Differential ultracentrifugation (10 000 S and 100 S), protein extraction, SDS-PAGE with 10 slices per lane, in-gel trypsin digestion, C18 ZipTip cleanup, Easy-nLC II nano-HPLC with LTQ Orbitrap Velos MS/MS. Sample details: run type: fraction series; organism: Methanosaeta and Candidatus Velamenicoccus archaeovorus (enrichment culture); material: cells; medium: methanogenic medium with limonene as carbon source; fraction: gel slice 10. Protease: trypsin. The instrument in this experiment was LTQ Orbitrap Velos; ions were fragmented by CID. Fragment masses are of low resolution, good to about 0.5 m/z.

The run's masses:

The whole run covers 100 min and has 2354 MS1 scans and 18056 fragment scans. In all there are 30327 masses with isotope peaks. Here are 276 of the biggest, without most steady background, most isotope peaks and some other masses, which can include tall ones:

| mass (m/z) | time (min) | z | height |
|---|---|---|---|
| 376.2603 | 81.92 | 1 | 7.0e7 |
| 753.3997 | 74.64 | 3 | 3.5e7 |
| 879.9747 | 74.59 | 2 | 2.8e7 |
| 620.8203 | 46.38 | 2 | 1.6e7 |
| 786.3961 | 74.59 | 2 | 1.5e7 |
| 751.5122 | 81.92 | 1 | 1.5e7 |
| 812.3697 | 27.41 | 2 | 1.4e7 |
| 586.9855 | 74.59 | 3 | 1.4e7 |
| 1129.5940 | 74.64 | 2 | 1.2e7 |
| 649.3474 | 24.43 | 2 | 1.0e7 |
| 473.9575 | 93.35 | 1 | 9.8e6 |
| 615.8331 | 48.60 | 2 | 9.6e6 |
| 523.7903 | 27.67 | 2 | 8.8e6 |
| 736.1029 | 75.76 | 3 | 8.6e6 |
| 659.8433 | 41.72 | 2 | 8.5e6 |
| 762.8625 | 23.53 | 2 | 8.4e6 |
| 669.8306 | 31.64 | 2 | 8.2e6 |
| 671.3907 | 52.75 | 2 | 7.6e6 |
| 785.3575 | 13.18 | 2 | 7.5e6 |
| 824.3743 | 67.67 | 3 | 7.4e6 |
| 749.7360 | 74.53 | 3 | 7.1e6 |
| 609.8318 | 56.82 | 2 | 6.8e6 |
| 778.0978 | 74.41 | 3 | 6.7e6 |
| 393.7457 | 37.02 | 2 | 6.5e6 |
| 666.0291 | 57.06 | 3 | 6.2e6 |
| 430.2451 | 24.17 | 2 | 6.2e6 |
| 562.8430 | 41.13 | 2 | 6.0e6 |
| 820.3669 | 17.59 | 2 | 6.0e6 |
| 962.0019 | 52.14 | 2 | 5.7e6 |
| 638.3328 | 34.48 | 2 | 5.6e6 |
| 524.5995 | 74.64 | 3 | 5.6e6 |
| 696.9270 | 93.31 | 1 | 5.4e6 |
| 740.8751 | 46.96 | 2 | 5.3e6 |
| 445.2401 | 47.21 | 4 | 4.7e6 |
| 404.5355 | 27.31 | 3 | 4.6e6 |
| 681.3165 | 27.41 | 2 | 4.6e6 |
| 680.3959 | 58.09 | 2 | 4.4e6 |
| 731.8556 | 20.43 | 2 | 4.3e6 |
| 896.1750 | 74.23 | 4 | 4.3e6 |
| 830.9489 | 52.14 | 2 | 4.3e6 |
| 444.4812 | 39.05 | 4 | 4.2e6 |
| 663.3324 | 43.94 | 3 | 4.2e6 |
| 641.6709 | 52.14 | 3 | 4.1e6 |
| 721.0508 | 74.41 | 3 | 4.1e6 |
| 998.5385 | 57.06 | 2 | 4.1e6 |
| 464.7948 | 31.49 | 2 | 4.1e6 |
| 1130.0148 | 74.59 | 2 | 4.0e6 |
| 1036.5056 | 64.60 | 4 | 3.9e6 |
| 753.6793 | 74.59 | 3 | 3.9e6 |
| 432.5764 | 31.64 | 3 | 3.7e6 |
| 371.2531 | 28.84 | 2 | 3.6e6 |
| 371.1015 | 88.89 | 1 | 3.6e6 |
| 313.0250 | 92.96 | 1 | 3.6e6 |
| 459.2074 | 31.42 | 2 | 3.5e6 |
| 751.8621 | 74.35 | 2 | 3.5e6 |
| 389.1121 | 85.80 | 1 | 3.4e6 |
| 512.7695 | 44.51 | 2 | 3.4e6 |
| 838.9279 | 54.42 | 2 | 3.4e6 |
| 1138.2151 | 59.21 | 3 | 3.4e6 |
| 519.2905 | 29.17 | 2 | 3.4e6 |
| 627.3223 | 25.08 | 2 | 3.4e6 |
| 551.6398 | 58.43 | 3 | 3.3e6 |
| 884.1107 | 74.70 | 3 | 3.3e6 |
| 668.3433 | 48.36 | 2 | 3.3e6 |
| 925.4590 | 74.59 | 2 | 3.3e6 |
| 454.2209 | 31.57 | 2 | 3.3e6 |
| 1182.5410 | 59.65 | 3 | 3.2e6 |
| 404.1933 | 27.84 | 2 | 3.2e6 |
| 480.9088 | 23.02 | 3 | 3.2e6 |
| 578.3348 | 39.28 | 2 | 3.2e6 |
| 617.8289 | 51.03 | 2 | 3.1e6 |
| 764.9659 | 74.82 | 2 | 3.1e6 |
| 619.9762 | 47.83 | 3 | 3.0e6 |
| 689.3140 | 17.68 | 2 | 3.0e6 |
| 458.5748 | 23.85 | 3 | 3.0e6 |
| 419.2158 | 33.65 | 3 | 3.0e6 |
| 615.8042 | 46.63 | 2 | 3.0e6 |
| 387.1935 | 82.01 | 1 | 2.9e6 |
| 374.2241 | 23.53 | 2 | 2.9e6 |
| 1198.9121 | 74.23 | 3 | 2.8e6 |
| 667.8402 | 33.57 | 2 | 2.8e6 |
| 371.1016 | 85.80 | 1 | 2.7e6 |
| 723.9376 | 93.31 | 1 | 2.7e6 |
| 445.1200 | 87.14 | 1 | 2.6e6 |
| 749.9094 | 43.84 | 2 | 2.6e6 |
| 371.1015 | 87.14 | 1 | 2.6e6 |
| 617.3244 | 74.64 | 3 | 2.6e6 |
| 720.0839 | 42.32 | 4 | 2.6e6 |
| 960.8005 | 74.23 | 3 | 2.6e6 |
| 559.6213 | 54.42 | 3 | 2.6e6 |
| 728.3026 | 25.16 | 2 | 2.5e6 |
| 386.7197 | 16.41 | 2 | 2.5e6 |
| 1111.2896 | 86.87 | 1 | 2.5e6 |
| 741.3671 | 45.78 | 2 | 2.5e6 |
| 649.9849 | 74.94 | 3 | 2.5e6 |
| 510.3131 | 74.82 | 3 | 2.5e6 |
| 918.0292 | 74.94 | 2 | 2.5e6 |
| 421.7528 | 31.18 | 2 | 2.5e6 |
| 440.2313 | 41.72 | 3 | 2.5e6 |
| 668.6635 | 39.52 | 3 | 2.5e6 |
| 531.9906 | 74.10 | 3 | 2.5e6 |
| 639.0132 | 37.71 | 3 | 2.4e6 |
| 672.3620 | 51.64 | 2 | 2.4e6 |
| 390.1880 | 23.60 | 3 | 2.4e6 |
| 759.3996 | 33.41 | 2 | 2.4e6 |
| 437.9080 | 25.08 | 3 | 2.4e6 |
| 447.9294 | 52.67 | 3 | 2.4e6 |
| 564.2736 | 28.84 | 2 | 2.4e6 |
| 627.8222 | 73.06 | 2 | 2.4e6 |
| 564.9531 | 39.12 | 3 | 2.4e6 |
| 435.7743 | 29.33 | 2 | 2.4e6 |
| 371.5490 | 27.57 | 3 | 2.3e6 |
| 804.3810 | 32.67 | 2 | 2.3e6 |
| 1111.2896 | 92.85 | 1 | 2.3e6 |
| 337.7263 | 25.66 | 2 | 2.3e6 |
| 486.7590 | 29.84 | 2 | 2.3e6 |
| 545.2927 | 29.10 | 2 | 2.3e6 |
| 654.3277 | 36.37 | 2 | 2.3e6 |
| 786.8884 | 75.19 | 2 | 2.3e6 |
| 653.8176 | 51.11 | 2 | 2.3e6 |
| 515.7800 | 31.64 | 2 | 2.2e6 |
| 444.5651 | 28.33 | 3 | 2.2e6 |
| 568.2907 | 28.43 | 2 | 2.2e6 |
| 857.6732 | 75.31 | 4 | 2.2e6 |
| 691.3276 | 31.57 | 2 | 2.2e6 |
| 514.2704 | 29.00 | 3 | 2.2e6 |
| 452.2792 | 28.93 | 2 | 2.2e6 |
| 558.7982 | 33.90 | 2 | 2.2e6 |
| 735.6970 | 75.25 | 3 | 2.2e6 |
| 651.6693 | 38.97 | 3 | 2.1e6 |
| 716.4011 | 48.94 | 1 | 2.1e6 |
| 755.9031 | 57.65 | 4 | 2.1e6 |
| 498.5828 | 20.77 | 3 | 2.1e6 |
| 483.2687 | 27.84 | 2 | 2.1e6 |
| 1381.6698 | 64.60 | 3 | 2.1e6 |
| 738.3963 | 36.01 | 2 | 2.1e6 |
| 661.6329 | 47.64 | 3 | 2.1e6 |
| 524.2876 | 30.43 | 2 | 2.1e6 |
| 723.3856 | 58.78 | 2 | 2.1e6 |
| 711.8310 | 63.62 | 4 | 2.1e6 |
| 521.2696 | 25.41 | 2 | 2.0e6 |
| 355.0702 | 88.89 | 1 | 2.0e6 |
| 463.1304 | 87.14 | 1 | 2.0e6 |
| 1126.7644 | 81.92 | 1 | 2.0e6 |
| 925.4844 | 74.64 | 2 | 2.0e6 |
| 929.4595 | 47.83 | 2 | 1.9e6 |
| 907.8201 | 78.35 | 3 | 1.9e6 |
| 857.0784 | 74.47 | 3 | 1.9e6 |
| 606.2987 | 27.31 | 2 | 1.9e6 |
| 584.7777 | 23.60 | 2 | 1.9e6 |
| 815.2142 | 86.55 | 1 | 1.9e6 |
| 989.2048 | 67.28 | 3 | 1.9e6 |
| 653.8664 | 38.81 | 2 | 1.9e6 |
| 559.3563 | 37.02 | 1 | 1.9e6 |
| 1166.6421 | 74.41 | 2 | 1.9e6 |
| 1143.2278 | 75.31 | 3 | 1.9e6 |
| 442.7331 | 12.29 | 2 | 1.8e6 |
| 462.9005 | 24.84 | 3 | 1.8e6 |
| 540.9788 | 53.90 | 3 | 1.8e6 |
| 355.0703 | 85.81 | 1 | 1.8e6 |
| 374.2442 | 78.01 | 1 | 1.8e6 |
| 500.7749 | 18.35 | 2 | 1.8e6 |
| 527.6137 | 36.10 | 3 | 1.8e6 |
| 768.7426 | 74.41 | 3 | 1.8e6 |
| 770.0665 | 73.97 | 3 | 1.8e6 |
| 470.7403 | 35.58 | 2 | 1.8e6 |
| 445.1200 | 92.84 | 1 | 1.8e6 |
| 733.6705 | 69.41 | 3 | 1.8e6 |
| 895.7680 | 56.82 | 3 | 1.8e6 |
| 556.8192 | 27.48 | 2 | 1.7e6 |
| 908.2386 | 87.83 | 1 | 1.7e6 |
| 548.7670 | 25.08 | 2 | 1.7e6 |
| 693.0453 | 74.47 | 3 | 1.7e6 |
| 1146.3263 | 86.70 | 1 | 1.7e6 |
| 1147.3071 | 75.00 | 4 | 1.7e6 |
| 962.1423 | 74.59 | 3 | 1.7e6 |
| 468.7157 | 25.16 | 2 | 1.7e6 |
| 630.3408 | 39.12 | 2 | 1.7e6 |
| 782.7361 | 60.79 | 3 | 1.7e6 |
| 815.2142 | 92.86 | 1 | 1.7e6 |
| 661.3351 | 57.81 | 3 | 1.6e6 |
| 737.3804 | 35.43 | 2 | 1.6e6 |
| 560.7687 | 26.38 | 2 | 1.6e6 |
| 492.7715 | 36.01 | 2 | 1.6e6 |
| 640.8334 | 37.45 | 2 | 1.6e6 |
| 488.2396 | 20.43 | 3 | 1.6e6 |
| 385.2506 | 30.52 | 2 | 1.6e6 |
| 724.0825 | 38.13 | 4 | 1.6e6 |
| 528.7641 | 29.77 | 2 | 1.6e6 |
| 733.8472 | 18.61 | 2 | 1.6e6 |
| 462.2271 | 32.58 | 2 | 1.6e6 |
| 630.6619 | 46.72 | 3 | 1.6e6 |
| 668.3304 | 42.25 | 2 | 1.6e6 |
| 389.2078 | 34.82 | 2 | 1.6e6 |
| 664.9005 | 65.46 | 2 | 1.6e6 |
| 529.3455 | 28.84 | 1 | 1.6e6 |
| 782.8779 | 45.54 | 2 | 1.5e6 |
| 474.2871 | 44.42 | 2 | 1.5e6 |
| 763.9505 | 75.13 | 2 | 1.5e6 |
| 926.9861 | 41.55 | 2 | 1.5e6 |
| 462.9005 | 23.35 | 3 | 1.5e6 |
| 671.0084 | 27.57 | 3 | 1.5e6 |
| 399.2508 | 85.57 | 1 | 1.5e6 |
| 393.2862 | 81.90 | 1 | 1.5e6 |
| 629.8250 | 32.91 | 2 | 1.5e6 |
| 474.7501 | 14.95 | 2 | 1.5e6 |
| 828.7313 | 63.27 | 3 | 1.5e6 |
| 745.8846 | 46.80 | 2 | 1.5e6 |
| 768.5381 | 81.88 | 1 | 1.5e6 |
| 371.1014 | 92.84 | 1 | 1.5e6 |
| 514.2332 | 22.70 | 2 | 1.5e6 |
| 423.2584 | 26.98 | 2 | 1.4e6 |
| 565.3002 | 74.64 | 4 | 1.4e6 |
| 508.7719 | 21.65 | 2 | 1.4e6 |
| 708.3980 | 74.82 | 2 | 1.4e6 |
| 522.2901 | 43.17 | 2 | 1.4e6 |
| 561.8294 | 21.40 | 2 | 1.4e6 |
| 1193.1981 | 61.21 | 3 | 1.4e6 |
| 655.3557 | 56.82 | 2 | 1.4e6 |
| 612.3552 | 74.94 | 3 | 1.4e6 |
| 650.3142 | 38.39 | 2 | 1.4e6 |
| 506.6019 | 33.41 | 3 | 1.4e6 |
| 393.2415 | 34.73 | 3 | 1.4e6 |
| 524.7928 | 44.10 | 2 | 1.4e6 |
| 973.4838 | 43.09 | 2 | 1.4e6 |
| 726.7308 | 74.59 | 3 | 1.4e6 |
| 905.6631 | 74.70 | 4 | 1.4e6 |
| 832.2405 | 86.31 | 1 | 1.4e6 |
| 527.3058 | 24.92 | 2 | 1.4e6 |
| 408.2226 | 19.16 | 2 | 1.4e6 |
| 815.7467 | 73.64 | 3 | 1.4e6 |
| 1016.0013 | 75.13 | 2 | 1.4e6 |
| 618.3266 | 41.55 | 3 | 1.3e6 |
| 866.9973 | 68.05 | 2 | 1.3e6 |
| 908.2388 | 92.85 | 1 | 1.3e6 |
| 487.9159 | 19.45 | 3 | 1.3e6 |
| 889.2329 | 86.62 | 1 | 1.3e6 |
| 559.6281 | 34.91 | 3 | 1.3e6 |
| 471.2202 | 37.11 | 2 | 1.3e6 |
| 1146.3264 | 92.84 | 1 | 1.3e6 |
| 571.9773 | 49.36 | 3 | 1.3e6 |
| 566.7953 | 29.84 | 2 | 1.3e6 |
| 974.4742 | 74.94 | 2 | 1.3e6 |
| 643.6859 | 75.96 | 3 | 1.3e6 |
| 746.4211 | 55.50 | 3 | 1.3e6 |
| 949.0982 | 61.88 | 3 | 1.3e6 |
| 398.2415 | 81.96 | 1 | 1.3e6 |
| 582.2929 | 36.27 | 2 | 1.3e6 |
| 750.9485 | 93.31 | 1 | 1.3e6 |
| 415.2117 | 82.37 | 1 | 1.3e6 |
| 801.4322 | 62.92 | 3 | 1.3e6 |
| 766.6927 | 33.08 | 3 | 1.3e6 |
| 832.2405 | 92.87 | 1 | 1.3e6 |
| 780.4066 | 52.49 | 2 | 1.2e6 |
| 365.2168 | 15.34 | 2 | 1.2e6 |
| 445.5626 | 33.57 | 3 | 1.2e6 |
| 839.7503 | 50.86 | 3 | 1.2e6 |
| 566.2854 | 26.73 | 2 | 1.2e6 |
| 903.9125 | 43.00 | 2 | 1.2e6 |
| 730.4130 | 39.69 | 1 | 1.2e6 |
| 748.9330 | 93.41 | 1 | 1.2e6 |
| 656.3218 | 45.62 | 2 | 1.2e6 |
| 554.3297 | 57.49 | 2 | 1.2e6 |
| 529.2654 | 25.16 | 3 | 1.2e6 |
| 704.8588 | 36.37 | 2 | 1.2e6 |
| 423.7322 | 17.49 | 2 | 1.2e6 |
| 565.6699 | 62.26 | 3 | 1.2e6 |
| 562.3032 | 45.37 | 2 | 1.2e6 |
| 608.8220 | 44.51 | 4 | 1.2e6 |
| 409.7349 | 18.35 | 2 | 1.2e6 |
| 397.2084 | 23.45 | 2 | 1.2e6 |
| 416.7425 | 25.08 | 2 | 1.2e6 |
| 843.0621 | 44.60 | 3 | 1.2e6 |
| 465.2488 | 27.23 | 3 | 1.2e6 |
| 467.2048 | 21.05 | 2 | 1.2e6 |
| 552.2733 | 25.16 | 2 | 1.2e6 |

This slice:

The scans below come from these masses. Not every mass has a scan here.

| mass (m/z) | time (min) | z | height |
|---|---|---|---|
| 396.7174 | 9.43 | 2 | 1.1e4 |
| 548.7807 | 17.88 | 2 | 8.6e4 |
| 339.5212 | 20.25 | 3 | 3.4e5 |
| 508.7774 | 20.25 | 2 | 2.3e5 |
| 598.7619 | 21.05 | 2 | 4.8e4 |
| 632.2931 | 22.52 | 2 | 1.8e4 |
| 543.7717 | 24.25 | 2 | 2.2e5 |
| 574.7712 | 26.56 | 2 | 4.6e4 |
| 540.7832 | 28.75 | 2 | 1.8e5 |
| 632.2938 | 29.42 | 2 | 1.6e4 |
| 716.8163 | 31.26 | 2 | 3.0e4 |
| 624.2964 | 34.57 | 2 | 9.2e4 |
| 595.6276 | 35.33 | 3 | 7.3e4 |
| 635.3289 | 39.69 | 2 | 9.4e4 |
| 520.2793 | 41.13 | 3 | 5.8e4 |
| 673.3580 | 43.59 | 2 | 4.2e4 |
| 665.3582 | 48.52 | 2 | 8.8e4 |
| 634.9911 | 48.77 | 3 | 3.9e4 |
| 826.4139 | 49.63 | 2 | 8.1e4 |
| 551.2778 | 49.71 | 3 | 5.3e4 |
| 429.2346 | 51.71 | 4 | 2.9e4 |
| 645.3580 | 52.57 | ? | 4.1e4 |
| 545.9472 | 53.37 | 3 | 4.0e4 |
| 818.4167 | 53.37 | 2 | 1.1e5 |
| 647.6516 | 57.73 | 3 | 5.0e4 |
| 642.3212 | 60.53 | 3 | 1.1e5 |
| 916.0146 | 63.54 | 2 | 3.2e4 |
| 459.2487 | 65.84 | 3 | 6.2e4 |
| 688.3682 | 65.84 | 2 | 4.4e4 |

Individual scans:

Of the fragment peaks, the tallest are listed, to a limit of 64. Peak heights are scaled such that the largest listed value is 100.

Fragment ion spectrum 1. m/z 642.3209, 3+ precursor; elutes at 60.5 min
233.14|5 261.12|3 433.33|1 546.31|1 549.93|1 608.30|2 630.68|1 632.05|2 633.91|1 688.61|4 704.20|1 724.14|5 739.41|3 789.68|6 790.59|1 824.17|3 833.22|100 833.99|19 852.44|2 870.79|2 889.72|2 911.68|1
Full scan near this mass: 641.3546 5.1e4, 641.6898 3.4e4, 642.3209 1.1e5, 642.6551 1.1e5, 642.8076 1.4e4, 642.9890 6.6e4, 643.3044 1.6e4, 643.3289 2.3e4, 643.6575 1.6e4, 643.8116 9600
Fragment ions: 632.05 = y10++, 688.61 = y11++ +L, 724.14 = y12++ +A, 789.68 = y13++ +M, 833.22 = y14++ +S, 261.12 = b2+ +FI, 233.14 = a2+
ID: FISMALEEMERDNLVK (90%)

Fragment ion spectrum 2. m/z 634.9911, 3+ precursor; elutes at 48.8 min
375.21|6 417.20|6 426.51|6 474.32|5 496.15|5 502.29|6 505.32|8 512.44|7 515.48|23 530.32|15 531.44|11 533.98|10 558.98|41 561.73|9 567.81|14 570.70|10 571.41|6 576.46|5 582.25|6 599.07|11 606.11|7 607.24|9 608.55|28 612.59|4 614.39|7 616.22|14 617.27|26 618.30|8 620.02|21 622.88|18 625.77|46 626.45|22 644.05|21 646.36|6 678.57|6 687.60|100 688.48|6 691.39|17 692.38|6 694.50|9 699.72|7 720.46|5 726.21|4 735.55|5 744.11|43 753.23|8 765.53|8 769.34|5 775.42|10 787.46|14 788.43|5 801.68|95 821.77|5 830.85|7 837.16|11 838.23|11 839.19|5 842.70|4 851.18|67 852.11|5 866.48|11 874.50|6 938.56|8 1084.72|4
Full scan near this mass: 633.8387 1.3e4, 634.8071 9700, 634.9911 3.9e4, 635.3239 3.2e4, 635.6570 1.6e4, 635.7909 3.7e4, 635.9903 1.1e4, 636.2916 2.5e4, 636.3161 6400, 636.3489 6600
Fragment ions: 505.32 = y4+, 576.46 = y5+ +A, 691.39 = y6+ +N[+0.9840], 515.48 = y9++ +PLK, 558.98 = y10++ +S, 608.55 = y11++ +V, 644.05 = y12++ +A, 687.60 = y13++ +S, 744.11 = y14++ +L, 801.68 = y15++ +D, 851.18 = y16++ +V, 567.81 = y16+++, 530.32 = b5+, 617.27 = b6+ +S, 787.46 = b8+ +AV, 874.50 = b9+ +S, 1084.72 = b11+ +PL, 607.24 = b12++ +K, 769.34 = b8-H2O+, 533.98 = b11-H2O++, 618.30 = b6+ isotope, 692.38 = y6+ isotope, 788.43 = b8+ isotope
ID: SDVDLSAVSPLKN[+0.9840]AAMQR (98%)

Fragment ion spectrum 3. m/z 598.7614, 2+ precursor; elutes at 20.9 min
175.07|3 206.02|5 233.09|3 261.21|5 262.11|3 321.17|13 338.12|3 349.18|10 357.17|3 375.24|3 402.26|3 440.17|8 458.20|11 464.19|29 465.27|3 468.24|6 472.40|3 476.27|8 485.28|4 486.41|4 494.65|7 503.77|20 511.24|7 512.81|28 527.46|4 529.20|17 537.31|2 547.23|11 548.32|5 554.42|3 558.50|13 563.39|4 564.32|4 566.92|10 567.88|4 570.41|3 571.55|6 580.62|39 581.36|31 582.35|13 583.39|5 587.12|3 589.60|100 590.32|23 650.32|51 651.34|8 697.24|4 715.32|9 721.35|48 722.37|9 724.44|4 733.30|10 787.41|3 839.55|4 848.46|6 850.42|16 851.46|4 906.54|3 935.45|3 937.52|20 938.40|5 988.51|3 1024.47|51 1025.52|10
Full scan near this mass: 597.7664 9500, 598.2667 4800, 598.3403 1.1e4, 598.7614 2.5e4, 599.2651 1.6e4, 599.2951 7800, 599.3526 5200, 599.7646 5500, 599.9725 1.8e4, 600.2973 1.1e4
Fragment ions: 175.07 = y1+ +R, 349.18 = y3+ +SS, 464.19 = y4+ +D, 650.32 = y5+ +W, 721.35 = y6+ +A, 850.42 = y7+ +E, 937.52 = y8+ +S, 1024.47 = y9+ +S, 512.81 = y9++, 476.27 = b5+, 547.23 = b6+ +A, 733.30 = b7+ +W, 848.46 = b8+ +D, 935.45 = b9+ +S, 503.77 = y9-H2O++, 458.20 = b5-H2O+, 529.20 = b6-H2O+, 715.32 = b7-H2O+, 589.60 = prec-H2O++, 465.27 = y4+ isotope, 651.34 = y5+ isotope, 722.37 = y6+ isotope, 851.46 = y7+ isotope, 938.40 = y8+ isotope, 1025.52 = y9+ isotope
ID: TASSEAWDSSR (99%)

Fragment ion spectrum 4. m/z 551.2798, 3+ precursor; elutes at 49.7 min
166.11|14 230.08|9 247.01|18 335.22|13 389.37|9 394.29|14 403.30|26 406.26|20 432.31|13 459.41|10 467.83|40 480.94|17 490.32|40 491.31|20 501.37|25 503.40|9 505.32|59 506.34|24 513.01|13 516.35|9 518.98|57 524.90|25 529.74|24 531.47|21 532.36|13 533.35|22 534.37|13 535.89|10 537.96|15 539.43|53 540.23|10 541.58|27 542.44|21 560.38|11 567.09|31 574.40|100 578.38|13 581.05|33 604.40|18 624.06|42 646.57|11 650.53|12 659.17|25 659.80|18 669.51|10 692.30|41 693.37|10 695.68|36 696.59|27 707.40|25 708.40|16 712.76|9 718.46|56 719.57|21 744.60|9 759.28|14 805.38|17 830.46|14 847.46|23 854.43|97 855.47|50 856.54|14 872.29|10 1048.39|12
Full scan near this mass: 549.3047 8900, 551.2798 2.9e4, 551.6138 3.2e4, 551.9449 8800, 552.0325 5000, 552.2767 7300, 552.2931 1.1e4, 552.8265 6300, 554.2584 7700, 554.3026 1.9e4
Fragment ions: 335.22 = y3+ +STK, 406.26 = y4+ +A, 505.32 = y5+ +V, 604.40 = y6+ +V, 718.46 = y7+ +N, 847.46 = y8+ +E, 480.94 = y9++ +I, 537.96 = y10++ +N, 578.38 = b5+, 692.30 = b6+ +N, 805.38 = b7+ +I, 403.30 = b7++, 467.83 = b8++ +E, 1048.39 = b9+ +N, 524.90 = b9++, 574.40 = b10++ +V, 624.06 = b11++ +V, 230.08 = y2-H2O+, 650.53 = b12-H2O++, 506.34 = y5+ isotope, 693.37 = b6+ isotope, 719.57 = y7+ isotope
ID: M[+15.9949]ESTINIENVVASTK (99%)

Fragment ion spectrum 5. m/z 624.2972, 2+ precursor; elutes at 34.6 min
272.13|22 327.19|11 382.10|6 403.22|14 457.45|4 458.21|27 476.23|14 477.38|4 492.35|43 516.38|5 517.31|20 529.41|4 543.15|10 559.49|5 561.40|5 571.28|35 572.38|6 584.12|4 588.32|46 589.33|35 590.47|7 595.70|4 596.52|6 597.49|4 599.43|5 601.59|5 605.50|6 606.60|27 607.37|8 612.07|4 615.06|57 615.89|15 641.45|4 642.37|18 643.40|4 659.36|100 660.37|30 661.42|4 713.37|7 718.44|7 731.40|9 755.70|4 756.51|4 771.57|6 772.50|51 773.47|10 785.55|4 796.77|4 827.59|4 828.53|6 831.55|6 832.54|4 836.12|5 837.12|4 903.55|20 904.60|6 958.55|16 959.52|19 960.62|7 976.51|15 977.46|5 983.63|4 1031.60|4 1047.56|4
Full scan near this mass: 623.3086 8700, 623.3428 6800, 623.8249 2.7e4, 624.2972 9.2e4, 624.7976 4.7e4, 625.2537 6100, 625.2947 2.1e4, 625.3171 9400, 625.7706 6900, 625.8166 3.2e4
Fragment ions: 272.13 = y2+ +PR, 403.22 = y3+ +M, 517.31 = y4+ +N, 588.32 = y5+ +A, 659.36 = y6+ +A, 772.50 = y7+ +I, 903.55 = y8+ +M, 1031.60 = y10+ +GA, 516.38 = y10++, 476.23 = b5+, 731.40 = b8+ +IAA, 976.51 = b10+ +NM, 327.19 = b4-H2O+, 458.21 = b5-H2O+, 713.37 = b8-H2O+, 958.55 = b10-H2O+, 959.52 = b10-NH3+, 571.28 = b6-H2O+ or y5-NH3+, 642.37 = b7-H2O+ or y6-NH3+, 615.06 = prec-H2O++, 477.38 = b5+ isotope, 773.47 = y7+ isotope, 904.60 = y8+ isotope, 960.62 = b10-NH3+ isotope, 977.46 = b10+ isotope
ID: ESGAMIAANMPR (99%)

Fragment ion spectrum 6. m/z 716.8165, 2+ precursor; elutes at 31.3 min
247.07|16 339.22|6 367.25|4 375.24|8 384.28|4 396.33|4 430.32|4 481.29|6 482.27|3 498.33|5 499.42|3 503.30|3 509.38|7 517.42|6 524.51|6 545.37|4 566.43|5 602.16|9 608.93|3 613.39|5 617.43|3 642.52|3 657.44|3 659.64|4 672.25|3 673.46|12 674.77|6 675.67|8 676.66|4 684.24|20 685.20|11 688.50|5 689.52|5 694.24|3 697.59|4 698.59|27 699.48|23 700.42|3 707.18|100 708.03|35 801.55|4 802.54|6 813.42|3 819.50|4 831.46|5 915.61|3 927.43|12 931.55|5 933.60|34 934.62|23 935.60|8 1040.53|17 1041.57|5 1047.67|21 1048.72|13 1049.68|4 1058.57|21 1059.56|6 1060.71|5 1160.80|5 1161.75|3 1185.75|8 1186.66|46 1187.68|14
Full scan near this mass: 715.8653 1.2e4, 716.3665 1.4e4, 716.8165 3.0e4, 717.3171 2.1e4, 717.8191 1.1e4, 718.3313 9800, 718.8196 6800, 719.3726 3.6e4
Fragment ions: 247.07 = y2+ +PM, 375.24 = y3+ +K, 545.37 = y5+ +GL, 602.16 = y6+ +G, 673.46 = y7+ +A, 802.54 = y8+ +E, 931.55 = y9+ +E, 831.46 = b8+, 1058.57 = b11+ +GGL, 1186.66 = b12+ +K, 613.39 = b6-H2O+, 813.42 = b8-H2O+, 927.43 = b10-H2O+, 1040.53 = b11-H2O+, 1041.57 = b11-H2O+ isotope, 1059.56 = b11+ isotope, 1187.68 = b12+ isotope
ID: EGGEEEEAGGLKPM (99%)

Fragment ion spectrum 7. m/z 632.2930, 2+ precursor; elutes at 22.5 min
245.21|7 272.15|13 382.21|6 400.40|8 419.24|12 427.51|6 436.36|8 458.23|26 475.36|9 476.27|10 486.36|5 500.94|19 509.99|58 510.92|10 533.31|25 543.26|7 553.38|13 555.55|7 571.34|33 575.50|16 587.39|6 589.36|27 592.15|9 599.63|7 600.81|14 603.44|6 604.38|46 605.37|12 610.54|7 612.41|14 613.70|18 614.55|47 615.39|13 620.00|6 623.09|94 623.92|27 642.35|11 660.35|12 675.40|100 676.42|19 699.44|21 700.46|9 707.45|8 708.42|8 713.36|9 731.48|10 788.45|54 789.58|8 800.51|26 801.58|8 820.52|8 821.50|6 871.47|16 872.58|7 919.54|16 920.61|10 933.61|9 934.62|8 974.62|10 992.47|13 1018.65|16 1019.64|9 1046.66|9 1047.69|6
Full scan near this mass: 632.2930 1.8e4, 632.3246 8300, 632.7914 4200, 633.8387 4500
Compared with scan 5, this peptide measures about 15.99 Da heavier. Shared peaks include that scan's b5+, b8+ and y2+. Moved by the same mass: that scan's b10+ to 992.47, y3+ to 419.24, y4+ to 533.31, y5+ to 604.38, y6+ to 675.40.
Fragment ions: 272.15 = y2+ +PR, 419.24 = y3+ +M[+15.9949], 533.31 = y4+ +N, 604.38 = y5+ +A, 675.40 = y6+ +A, 788.45 = y7+ +I, 919.54 = y8+ +M, 476.27 = b5+, 589.36 = b6+ +I, 660.35 = b7+ +A, 731.48 = b8+ +A, 992.47 = b10+ +NM[+15.9949], 587.39 = y5-NH3+, 458.23 = b5-H2O+, 571.34 = b6-H2O+, 642.35 = b7-H2O+, 713.36 = b8-H2O+, 623.09 = prec-H2O++, 605.37 = y5+ isotope, 676.42 = y6+ isotope, 789.58 = y7+ isotope, 920.61 = y8+ isotope
ID: ESGAMIAANM[+15.9949]PR (99%)

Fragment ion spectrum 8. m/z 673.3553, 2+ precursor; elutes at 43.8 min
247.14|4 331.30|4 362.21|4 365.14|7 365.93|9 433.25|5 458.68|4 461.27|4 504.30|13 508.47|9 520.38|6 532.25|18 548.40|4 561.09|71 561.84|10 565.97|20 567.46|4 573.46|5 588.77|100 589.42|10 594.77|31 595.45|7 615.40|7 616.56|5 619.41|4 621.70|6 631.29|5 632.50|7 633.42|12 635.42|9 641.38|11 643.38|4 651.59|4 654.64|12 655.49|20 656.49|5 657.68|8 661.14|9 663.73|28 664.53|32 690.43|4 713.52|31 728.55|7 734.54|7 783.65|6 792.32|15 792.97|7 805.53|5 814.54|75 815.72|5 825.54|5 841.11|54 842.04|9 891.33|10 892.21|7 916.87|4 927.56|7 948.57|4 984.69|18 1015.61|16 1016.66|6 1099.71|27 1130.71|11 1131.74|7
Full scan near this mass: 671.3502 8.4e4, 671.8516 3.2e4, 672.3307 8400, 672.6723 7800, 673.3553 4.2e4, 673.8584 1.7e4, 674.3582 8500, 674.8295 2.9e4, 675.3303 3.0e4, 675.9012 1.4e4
Fragment ions: 331.30 = y3+ +LAK, 713.52 = y7+, 814.54 = y8+ +T, 927.56 = y9+ +I, 984.69 = y10+ +G, 1099.71 = y11+ +D, 247.14 = b2+ +M[+15.9949]V, 362.21 = b3+ +D, 532.25 = b5+ +GI, 633.42 = b6+ +T, 1015.61 = b10+, 615.40 = b6-H2O+, 504.30 = a5+, 664.53 = prec-H2O++, 815.72 = y8+ isotope, 1016.66 = b10+ isotope
ID: M[+15.9949]VDGITPDAVLAK (99%)

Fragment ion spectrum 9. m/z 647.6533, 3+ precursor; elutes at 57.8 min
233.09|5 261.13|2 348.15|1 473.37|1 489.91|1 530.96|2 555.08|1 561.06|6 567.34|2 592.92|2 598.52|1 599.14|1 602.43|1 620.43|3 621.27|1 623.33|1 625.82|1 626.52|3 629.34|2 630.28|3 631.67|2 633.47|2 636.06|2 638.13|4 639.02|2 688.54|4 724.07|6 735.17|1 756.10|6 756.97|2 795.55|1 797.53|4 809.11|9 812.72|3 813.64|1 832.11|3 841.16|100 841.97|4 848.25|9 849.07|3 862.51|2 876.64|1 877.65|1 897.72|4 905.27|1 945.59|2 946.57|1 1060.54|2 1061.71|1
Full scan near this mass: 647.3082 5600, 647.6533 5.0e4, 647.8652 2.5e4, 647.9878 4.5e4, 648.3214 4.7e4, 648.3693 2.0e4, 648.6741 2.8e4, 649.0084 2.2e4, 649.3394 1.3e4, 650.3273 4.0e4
Relative to scan 1, this peptide measures about 16.00 Da heavier. Shared peaks include scan 1's y10++, y11++ and y12++. Moved by the same mass, divided by the ion's charge: that scan's y13++ to 797.53, y14++ to 841.16.
Fragment ions: 567.34 = y9++, 631.67 = y10++ +E, 688.54 = y11++ +L, 724.07 = y12++ +A, 797.53 = y13++ +M[+15.9949], 841.16 = y14++ +S, 561.06 = y14+++, 848.25 = b14++, 832.11 = y14-H2O++, 233.09 = a2+
ID: FISM[+15.9949]ALEEMERDNLVK (99%)

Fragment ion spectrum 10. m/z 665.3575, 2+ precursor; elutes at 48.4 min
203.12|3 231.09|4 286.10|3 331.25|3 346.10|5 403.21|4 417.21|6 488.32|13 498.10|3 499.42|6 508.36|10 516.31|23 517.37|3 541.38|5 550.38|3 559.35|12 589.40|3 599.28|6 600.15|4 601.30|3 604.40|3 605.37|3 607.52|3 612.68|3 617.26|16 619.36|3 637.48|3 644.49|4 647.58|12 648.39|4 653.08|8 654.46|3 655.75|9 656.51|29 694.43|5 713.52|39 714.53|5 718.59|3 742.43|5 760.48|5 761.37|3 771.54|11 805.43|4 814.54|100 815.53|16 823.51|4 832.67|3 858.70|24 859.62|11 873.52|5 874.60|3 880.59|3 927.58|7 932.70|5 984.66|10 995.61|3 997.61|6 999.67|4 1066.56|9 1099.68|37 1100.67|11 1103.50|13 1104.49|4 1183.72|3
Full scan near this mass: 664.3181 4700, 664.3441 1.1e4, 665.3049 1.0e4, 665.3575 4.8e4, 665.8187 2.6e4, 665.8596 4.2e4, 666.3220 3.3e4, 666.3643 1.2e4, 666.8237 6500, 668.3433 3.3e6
Relative to scan 8, the neutral mass is about 16.00 Da lighter. Recurring here: that scan's y3+, y7+, y8+, y9+, y10+ and y11+. Shifted by that mass: that scan's b2+ to 231.09, b3+ to 346.10, b5+ to 516.31, b6+ to 617.26, b10+ to 999.67.
Fragment ions: 331.25 = y3+ +LAK, 713.52 = y7+, 814.54 = y8+ +T, 927.58 = y9+ +I, 984.66 = y10+ +G, 1099.68 = y11+ +D, 550.38 = y11++, 231.09 = b2+ +MV, 346.10 = b3+ +D, 403.21 = b4+ +G, 516.31 = b5+ +I, 617.26 = b6+ +T, 999.67 = b10+, 1183.72 = b12+ +LA, 203.12 = a2+, 488.32 = a5+, 589.40 = a6+, 656.51 = prec-H2O++, 517.37 = b5+ isotope, 815.53 = y8+ isotope, 1100.67 = y11+ isotope
ID: MVDGITPDAVLAK (99%)

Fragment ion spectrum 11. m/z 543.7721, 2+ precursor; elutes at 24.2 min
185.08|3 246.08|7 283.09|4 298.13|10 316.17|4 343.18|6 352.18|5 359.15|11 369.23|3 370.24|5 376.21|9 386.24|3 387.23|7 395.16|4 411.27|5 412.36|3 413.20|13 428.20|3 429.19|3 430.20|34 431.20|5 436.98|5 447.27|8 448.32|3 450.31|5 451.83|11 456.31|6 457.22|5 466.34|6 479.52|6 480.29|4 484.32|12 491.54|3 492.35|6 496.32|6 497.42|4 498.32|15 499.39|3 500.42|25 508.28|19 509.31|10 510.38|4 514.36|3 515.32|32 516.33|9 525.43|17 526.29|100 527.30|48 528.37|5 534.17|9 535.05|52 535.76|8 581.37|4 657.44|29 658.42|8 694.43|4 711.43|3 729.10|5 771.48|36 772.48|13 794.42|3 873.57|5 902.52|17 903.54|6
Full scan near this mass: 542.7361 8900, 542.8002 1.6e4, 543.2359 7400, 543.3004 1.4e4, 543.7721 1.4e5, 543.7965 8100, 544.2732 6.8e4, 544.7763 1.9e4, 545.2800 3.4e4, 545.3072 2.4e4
Fragment ions: 376.21 = y4+, 447.27 = y5+ +A, 657.44 = y7+ +IP, 771.48 = y8+ +N, 386.24 = y8++, 902.52 = y9+ +M, 451.83 = y9++, 500.42 = y10++ +P, 185.08 = b2+ +SP, 316.17 = b3+ +M, 430.20 = b4+ +N, 711.43 = b7+ +IPA, 359.15 = y4-NH3+, 298.13 = b3-H2O+, 413.20 = b4-NH3+, 694.43 = b7-NH3+, 515.32 = a5+, 526.29 = b5-NH3+ or y6-H2O+, 535.05 = prec-H2O++, 535.76 = prec-NH3++, 431.20 = b4+ isotope, 448.32 = y5+ isotope, 658.42 = y7+ isotope, 772.48 = y8+ isotope, 903.54 = y9+ isotope
ID: SPMNIPAGGSR (99%)

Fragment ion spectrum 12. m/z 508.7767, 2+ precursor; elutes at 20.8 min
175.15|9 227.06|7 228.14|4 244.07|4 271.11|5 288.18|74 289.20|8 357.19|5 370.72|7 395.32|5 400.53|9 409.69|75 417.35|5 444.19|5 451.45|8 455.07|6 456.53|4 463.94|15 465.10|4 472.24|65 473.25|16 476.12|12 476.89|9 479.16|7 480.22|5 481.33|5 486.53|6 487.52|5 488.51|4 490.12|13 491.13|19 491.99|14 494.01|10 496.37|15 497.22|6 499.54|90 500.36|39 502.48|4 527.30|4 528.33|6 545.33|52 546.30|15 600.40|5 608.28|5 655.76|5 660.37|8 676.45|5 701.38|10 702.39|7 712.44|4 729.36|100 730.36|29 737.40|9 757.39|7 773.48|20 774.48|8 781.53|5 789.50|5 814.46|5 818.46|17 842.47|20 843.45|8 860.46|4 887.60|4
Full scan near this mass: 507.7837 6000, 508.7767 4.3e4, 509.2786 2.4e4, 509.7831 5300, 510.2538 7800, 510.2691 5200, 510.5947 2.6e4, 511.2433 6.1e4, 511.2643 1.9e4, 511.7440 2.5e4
Fragment ions: 175.15 = y1+ +R, 288.18 = y2+ +L, 417.35 = y3+ +E, 545.33 = y4+ +Q, 660.37 = y5+ +D, 773.48 = y6+ +L, 244.07 = b2+ +SR, 357.19 = b3+ +L, 472.24 = b4+ +D, 600.40 = b5+ +Q, 729.36 = b6+ +E, 842.47 = b7+ +L, 271.11 = y2-NH3+, 527.30 = y4-H2O+, 528.33 = y4-NH3+, 227.06 = b2-NH3+, 712.44 = b6-NH3+, 701.38 = a6+, 814.46 = a7+, 499.54 = prec-H2O++, 473.25 = b4+ isotope, 546.30 = y4+ isotope, 730.36 = b6+ isotope, 774.48 = y6+ isotope, 843.45 = b7+ isotope
ID: SRLDQELR (98%)

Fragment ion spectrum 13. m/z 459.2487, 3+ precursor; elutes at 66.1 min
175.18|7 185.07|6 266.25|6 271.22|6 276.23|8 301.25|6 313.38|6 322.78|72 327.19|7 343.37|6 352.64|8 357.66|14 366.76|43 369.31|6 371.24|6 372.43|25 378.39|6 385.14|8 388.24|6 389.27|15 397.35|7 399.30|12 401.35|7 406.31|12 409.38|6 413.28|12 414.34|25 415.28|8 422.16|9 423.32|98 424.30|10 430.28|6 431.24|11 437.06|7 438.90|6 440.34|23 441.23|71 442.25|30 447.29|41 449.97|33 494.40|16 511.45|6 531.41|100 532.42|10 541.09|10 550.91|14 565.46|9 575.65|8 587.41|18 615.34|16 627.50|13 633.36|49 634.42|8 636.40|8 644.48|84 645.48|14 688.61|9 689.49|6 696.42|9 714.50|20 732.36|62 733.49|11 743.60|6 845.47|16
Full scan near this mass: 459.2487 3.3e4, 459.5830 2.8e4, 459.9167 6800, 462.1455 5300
Fragment ions: 276.23 = y2+ +EK, 389.27 = y3+ +L, 531.41 = y5+ +AA, 266.25 = y5++, 644.48 = y6+ +I, 322.78 = y6++, 743.60 = y7+ +V, 372.43 = y7++, 437.06 = y8++ +E, 587.41 = y11++ +TAE, 633.36 = b6+, 732.36 = b7+ +V, 366.76 = b7++, 845.47 = b8+ +I, 423.32 = b8++, 494.40 = b10++ +AA, 550.91 = b11++ +L, 371.24 = y3-H2O+, 185.07 = b2-H2O+, 414.34 = b8-H2O++, 449.97 = b9-H2O++, 175.18 = a2+, 615.34 = b12++ or b6-H2O+, 532.42 = y5+ isotope, 634.42 = b6+ isotope, 645.48 = y6+ isotope, 733.49 = b7+ isotope
ID: TTTAEEVIAALEK (99%)

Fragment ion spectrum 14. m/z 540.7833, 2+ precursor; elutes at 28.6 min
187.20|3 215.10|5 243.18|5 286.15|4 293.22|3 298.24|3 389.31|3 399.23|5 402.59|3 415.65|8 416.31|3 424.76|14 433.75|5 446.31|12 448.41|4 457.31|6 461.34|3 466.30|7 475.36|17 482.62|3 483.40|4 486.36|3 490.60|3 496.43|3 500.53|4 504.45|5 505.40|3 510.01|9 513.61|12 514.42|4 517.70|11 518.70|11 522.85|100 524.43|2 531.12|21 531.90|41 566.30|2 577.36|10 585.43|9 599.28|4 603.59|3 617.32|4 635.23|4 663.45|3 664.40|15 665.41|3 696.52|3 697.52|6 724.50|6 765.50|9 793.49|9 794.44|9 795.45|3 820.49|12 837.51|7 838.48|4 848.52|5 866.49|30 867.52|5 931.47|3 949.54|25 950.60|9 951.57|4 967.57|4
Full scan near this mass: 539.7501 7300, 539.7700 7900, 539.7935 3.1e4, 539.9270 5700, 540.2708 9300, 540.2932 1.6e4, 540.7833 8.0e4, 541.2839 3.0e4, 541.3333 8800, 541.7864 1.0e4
Fragment ions: 446.31 = y4+, 577.36 = y5+ +M, 664.40 = y6+ +S, 765.50 = y7+ +T, 866.49 = y8+ +T, 433.75 = y8++, 967.57 = y9+ +T, 215.10 = b2+ +LT, 504.45 = b5+ +TTS, 820.49 = b8+ +MGK, 949.54 = b9+ +E, 243.18 = y2-H2O+, 848.52 = y8-H2O+, 424.76 = y8-H2O++, 298.24 = b3-H2O+, 399.23 = b4-H2O+, 486.36 = b5-H2O+, 617.32 = b6-H2O+, 931.47 = b9-H2O+, 187.20 = a2+, 475.36 = b9++ or y9-H2O++, 531.90 = prec-H2O++, 665.41 = y6+ isotope, 867.52 = y8+ isotope, 950.60 = b9+ isotope
ID: LTTTSMGKEL (99%)

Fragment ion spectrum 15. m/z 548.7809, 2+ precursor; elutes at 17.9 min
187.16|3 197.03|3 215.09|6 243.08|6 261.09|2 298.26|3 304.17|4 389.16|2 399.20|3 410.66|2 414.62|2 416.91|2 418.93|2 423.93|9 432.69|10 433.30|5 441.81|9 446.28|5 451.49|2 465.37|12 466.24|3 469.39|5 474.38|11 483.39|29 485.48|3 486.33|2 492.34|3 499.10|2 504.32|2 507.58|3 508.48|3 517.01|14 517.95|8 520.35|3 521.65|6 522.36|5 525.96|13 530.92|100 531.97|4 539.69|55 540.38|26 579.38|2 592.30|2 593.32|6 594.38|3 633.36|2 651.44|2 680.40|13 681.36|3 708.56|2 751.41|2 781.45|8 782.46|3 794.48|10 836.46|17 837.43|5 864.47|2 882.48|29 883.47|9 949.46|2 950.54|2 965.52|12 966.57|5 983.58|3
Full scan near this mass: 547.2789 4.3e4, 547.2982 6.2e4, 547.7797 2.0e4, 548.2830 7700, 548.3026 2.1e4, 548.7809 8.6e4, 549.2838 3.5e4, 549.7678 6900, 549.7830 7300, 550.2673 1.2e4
Against scan 14, the neutral mass is about 16.00 Da heavier. The peaks in common include scan 14's b2+, b5+ and y4+. Moved by the same mass: that scan's b8+ to 836.46, b9+ to 965.52, y5+ to 593.32, y6+ to 680.40, y7+ to 781.45.
Fragment ions: 446.28 = y4+, 593.32 = y5+ +M[+15.9949], 680.40 = y6+ +S, 781.45 = y7+ +T, 882.48 = y8+ +T, 441.81 = y8++, 983.58 = y9+ +T, 492.34 = y9++, 215.09 = b2+ +LT, 504.32 = b5+ +TTS, 651.44 = b6+ +M[+15.9949], 836.46 = b8+ +GK, 965.52 = b9+ +E, 243.08 = y2-H2O+, 864.47 = y8-H2O+, 298.26 = b3-H2O+, 399.20 = b4-H2O+, 633.36 = b6-H2O+, 187.16 = a2+, 483.39 = b9++ or y9-H2O++, 539.69 = prec-H2O++, 594.38 = y5+ isotope, 681.36 = y6+ isotope, 782.46 = y7+ isotope, 837.43 = b8+ isotope, 883.47 = y8+ isotope
ID: LTTTSM[+15.9949]GKEL (99%)

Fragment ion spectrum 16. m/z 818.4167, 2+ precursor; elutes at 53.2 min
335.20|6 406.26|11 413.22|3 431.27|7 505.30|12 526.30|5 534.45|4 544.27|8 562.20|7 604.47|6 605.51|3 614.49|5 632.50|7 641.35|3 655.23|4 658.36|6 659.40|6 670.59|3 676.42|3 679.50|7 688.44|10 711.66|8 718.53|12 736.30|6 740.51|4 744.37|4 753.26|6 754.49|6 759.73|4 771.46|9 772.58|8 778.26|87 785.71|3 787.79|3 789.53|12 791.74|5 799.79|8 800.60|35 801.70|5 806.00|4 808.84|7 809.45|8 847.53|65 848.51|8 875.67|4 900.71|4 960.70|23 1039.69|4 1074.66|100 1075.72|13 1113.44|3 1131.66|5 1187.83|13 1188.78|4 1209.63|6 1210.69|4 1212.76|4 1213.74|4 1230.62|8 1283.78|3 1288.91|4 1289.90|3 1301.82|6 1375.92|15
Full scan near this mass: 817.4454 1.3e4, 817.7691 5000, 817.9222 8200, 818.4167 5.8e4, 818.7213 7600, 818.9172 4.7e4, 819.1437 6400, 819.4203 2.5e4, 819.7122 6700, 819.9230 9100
Compared with scan 4, this peptide measures about 16.00 Da lighter. Shared peaks include that scan's y3+, y4+, y5+, y6+, y7+ and y8+. Moved by the same mass: that scan's b5+ to 562.20, b6+ to 676.42, b7+ to 789.53.
Fragment ions: 335.20 = y3+ +STK, 406.26 = y4+ +A, 505.30 = y5+ +V, 604.47 = y6+ +V, 718.53 = y7+ +N, 847.53 = y8+ +E, 960.70 = y9+ +I, 1074.66 = y10+ +N, 1187.83 = y11+ +I, 1288.91 = y12+ +T, 1375.92 = y13+ +S, 688.44 = y13++, 562.20 = b5+, 676.42 = b6+ +N, 789.53 = b7+ +I, 1131.66 = b10+ +ENV, 1230.62 = b11+ +V, 1301.82 = b12+ +A, 431.27 = b4-H2O+, 544.27 = b5-H2O+, 658.36 = b6-H2O+, 659.40 = b6-NH3+, 771.46 = b7-H2O+, 1212.76 = b11-H2O+, 1213.74 = b11-NH3+, 1283.78 = b12-H2O+, 534.45 = a5+, 848.51 = y8+ isotope, 1075.72 = y10+ isotope, 1188.78 = y11+ isotope, 1289.90 = y12+ isotope
ID: MESTINIENVVASTK (99%)

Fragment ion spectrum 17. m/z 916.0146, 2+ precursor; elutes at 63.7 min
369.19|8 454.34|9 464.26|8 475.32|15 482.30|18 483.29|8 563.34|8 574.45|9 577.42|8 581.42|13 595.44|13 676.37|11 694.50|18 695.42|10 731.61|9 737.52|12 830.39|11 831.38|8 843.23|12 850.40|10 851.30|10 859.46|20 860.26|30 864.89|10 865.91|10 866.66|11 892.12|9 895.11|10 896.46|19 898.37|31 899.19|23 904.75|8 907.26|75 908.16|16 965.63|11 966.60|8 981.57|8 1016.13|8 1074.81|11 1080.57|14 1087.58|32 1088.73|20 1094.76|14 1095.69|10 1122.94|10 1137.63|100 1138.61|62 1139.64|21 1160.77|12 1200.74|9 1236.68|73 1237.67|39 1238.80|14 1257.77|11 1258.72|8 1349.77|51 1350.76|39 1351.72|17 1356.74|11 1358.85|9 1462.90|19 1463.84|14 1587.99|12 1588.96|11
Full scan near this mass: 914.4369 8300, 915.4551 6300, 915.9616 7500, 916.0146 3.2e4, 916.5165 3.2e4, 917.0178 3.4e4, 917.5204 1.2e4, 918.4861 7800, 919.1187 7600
Fragment ions: 475.32 = y4+, 574.45 = y5+ +V, 737.52 = y6+ +Y, 850.40 = y7+ +L, 965.63 = y8+ +D, 1080.57 = y9+ +D, 1137.63 = y10+ +G, 1236.68 = y11+ +V, 1349.77 = y12+ +I, 1462.90 = y13+ +I, 859.46 = y16++ +PGT, 369.19 = b4+, 482.30 = b5+ +I, 595.44 = b6+ +I, 694.50 = b7+ +V, 866.66 = b9+ +GD, 981.57 = b10+ +D, 1094.76 = b11+ +L, 1257.77 = b12+ +Y, 1356.74 = b13+ +V, 464.26 = b5-H2O+, 577.42 = b6-H2O+, 454.34 = a5+, 907.26 = prec-H2O++, 483.29 = b5+ isotope, 695.42 = b7+ isotope, 966.60 = y8+ isotope, 1095.69 = b11+ isotope, 1138.61 = y10+ isotope, 1237.67 = y11+ isotope, 1258.72 = b12+ isotope, 1350.76 = y12+ isotope, 1463.84 = y13+ isotope
ID: LPGTIIVGDDLYVTNIK (99%)

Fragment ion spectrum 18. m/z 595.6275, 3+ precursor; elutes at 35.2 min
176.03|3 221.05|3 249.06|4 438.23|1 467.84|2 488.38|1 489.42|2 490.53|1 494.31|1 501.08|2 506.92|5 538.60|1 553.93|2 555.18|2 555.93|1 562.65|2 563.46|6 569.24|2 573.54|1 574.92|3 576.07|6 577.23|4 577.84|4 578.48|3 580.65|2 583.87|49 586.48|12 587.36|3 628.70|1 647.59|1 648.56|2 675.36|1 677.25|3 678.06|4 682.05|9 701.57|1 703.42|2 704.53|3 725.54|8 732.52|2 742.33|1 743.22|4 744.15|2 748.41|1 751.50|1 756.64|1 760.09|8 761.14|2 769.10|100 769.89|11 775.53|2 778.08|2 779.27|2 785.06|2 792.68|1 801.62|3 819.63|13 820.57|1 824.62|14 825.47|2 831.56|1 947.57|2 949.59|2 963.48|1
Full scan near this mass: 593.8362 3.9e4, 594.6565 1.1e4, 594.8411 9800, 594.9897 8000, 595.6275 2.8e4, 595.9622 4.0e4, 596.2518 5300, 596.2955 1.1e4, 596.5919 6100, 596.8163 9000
Fragment ions: 576.07 = y10++, 682.05 = y12++ +PD, 725.54 = y13++ +S, 769.10 = y14++ +S, 819.63 = y15++ +T, 249.06 = b2+ +FT, 760.09 = y14-H2O++, 775.53 = b14-H2O++, 221.05 = a2+
ID: FTSSPDTDKQALFEAK (90%)

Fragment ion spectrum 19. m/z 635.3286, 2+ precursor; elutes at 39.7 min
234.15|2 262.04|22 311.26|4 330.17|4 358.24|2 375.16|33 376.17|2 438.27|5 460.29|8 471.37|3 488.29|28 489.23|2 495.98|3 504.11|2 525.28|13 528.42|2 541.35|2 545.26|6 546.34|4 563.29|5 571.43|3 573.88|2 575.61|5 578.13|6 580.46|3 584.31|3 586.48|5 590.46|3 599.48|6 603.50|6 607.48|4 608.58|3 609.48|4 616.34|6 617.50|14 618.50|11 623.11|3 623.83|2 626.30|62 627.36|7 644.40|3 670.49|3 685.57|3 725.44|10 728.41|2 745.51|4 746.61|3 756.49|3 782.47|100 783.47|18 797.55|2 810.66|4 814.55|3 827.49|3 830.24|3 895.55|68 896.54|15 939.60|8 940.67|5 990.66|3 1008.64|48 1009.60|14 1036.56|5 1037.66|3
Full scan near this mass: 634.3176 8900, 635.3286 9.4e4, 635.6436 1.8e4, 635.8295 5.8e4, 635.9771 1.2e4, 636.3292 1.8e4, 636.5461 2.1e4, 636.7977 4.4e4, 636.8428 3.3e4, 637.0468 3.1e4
Fragment ions: 438.27 = y4+, 525.28 = y5+ +S, 626.30 = y6+ +T, 725.44 = y7+ +V, 782.47 = y8+ +G, 895.55 = y9+ +I, 1008.64 = y10+ +I, 262.04 = b2+ +NM[+15.9949], 375.16 = b3+ +I, 488.29 = b4+ +I, 545.26 = b5+ +G, 644.40 = b6+ +V, 745.51 = b7+ +T, 1036.56 = b10+ +SGF, 990.66 = y10-H2O+, 358.24 = b3-NH3+, 728.41 = b7-NH3+, 460.29 = a4+, 616.34 = a6+, 376.17 = b3+ isotope, 489.23 = b4+ isotope, 783.47 = y8+ isotope, 896.54 = y9+ isotope, 1009.60 = y10+ isotope, 1037.66 = b10+ isotope
ID: NM[+15.9949]IIGVTSGFSK (99%)

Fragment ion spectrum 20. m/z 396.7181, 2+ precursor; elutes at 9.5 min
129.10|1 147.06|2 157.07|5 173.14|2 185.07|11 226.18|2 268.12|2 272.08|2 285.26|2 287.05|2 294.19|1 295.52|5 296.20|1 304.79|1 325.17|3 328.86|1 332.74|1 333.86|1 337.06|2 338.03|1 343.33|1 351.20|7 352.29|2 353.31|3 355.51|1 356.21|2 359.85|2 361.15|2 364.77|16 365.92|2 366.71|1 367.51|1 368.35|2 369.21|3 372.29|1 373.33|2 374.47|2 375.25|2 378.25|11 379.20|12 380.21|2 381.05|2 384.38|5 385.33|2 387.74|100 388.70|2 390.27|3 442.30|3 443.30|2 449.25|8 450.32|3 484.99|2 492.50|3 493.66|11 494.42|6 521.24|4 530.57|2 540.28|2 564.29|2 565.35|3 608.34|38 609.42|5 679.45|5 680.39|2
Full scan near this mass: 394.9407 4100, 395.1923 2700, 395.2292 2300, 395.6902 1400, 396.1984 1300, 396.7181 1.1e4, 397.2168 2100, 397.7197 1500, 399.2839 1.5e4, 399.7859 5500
Fragment ions: 351.20 = y3+ +GM[+15.9949]K, 521.24 = y5+ +AV, 608.34 = y6+ +S, 679.45 = y7+ +A, 185.07 = b2+ +IA, 442.30 = b5+ +SAV, 325.17 = b4-H2O+, 157.07 = a2+, 387.74 = prec-H2O++, 352.29 = y3+ isotope, 609.42 = y6+ isotope, 680.39 = y7+ isotope
ID: IASAVGM[+15.9949]K (95%)

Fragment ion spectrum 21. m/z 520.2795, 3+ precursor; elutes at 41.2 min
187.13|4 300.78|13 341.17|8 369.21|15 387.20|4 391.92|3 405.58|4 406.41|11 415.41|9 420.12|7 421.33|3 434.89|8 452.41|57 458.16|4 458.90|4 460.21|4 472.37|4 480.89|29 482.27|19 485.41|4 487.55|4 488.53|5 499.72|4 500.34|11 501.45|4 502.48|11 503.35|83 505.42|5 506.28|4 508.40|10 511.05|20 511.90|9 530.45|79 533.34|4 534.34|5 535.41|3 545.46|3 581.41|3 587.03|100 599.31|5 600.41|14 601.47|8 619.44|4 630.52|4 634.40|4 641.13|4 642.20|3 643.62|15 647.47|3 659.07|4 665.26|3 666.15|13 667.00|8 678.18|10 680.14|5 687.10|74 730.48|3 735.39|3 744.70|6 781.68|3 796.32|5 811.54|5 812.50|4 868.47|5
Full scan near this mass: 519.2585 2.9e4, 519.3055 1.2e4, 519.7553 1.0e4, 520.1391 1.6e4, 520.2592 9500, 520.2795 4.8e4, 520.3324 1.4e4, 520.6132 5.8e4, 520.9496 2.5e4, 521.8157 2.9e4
Fragment ions: 503.35 = y4+, 600.41 = y5+ +P, 300.78 = y5++, 415.41 = y7++ +ND, 480.89 = y8++ +M, 530.45 = y9++ +V, 587.03 = y10++ +I, 643.62 = y11++ +L, 687.10 = y12++ +S, 187.13 = b2+ +AD, 387.20 = b4+ +SL, 500.34 = b5+ +I, 599.31 = b6+ +V, 730.48 = b7+ +M, 406.41 = y7-H2O++, 369.21 = b4-H2O+, 482.27 = b5-H2O+, 501.45 = b5+ isotope
ID: ADSLIVMNDPSLKR (99%)

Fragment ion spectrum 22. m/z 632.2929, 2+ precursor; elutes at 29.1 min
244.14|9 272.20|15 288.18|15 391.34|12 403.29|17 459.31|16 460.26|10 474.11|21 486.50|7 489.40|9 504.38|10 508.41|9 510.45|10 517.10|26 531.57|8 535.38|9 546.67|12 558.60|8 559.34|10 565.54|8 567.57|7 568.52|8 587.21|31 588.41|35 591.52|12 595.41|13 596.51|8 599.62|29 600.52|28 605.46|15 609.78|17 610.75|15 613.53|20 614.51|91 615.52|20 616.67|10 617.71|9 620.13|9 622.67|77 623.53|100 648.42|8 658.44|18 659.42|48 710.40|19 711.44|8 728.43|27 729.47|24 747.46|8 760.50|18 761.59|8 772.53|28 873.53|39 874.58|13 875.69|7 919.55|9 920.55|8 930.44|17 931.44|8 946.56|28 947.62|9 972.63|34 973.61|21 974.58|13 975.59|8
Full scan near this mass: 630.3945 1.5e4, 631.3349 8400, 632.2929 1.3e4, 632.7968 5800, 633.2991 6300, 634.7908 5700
Compared with scan 5, this peptide measures about 15.99 Da heavier. Shared peaks include scan 5's y2+, y3+, y5+, y6+ and y7+. Shifted by that mass: scan 5's b8+ to 747.46, y8+ to 919.55.
Fragment ions: 272.20 = y2+ +PR, 403.29 = y3+ +M, 588.41 = y5+ +AN, 659.42 = y6+ +A, 772.53 = y7+ +I, 919.55 = y8+ +M[+15.9949], 605.46 = b6+, 747.46 = b8+ +AA, 658.44 = b7-H2O+, 648.42 = a7+, 623.53 = prec-H2O++
ID: ESGAM[+15.9949]IAANMPR (99%)

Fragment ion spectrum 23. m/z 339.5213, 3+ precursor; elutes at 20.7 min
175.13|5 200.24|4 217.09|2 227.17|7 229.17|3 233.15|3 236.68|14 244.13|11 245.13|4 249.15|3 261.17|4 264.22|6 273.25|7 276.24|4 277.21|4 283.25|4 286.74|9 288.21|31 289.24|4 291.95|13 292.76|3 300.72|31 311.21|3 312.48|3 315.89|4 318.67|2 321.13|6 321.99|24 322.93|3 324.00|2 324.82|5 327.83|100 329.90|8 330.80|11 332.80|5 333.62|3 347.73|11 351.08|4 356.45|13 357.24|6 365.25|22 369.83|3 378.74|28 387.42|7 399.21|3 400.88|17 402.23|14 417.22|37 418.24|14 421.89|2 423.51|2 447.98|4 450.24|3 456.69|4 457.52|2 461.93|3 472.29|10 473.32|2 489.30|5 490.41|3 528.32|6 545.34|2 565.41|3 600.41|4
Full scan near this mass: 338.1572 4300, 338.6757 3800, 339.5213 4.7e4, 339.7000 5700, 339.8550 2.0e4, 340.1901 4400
The same neutral mass as scan 12, at another charge and at about the same time. Shared peaks include scan 12's b2+, b4+, b5+, y1+, y2+, y3+ and y4+.
Fragment ions: 175.13 = y1+ +R, 288.21 = y2+ +L, 417.22 = y3+ +E, 545.34 = y4+ +Q, 330.80 = y5++ +D, 244.13 = b2+ +SR, 472.29 = b4+ +LD, 236.68 = b4++, 600.41 = b5+ +Q, 300.72 = b5++, 365.25 = b6++ +E, 356.45 = b6-H2O++, 418.24 = y3+ isotope, 473.32 = b4+ isotope
ID: SRLDQELR (90%)

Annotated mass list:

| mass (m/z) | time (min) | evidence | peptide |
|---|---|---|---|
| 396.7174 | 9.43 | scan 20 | IASAVGM[+15.9949]K |
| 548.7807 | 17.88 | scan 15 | LTTTSM[+15.9949]GKEL |
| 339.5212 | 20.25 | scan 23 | SRLDQELR |
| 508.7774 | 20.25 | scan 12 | SRLDQELR |
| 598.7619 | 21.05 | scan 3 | TASSEAWDSSR |
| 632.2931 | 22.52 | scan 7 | ESGAMIAANM[+15.9949]PR |
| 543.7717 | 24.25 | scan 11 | SPMNIPAGGSR |
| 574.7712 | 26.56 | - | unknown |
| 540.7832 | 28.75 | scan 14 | LTTTSMGKEL |
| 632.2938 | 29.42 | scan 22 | ESGAM[+15.9949]IAANMPR |
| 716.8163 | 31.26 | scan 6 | EGGEEEEAGGLKPM |
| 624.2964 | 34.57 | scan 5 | ESGAMIAANMPR |
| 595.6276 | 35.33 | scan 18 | FTSSPDTDKQALFEAK |
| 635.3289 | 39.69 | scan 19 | NM[+15.9949]IIGVTSGFSK |
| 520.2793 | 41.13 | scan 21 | ADSLIVMNDPSLKR |
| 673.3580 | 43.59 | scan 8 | M[+15.9949]VDGITPDAVLAK |
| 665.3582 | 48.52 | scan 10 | MVDGITPDAVLAK |
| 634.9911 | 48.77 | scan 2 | SDVDLSAVSPLKN[+0.9840]AAMQR |
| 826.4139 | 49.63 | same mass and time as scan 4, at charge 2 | M[+15.9949]ESTINIENVVASTK |
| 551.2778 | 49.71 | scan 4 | M[+15.9949]ESTINIENVVASTK |
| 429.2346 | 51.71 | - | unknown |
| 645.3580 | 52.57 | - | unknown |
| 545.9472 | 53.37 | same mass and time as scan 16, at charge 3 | MESTINIENVVASTK |
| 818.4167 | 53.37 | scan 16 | MESTINIENVVASTK |
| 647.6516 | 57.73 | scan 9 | FISM[+15.9949]ALEEMERDNLVK |
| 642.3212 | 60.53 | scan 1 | FISMALEEMERDNLVK |
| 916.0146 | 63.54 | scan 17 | LPGTIIVGDDLYVTNIK |
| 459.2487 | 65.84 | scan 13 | TTTAEEVIAALEK |
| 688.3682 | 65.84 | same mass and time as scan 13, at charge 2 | TTTAEEVIAALEK |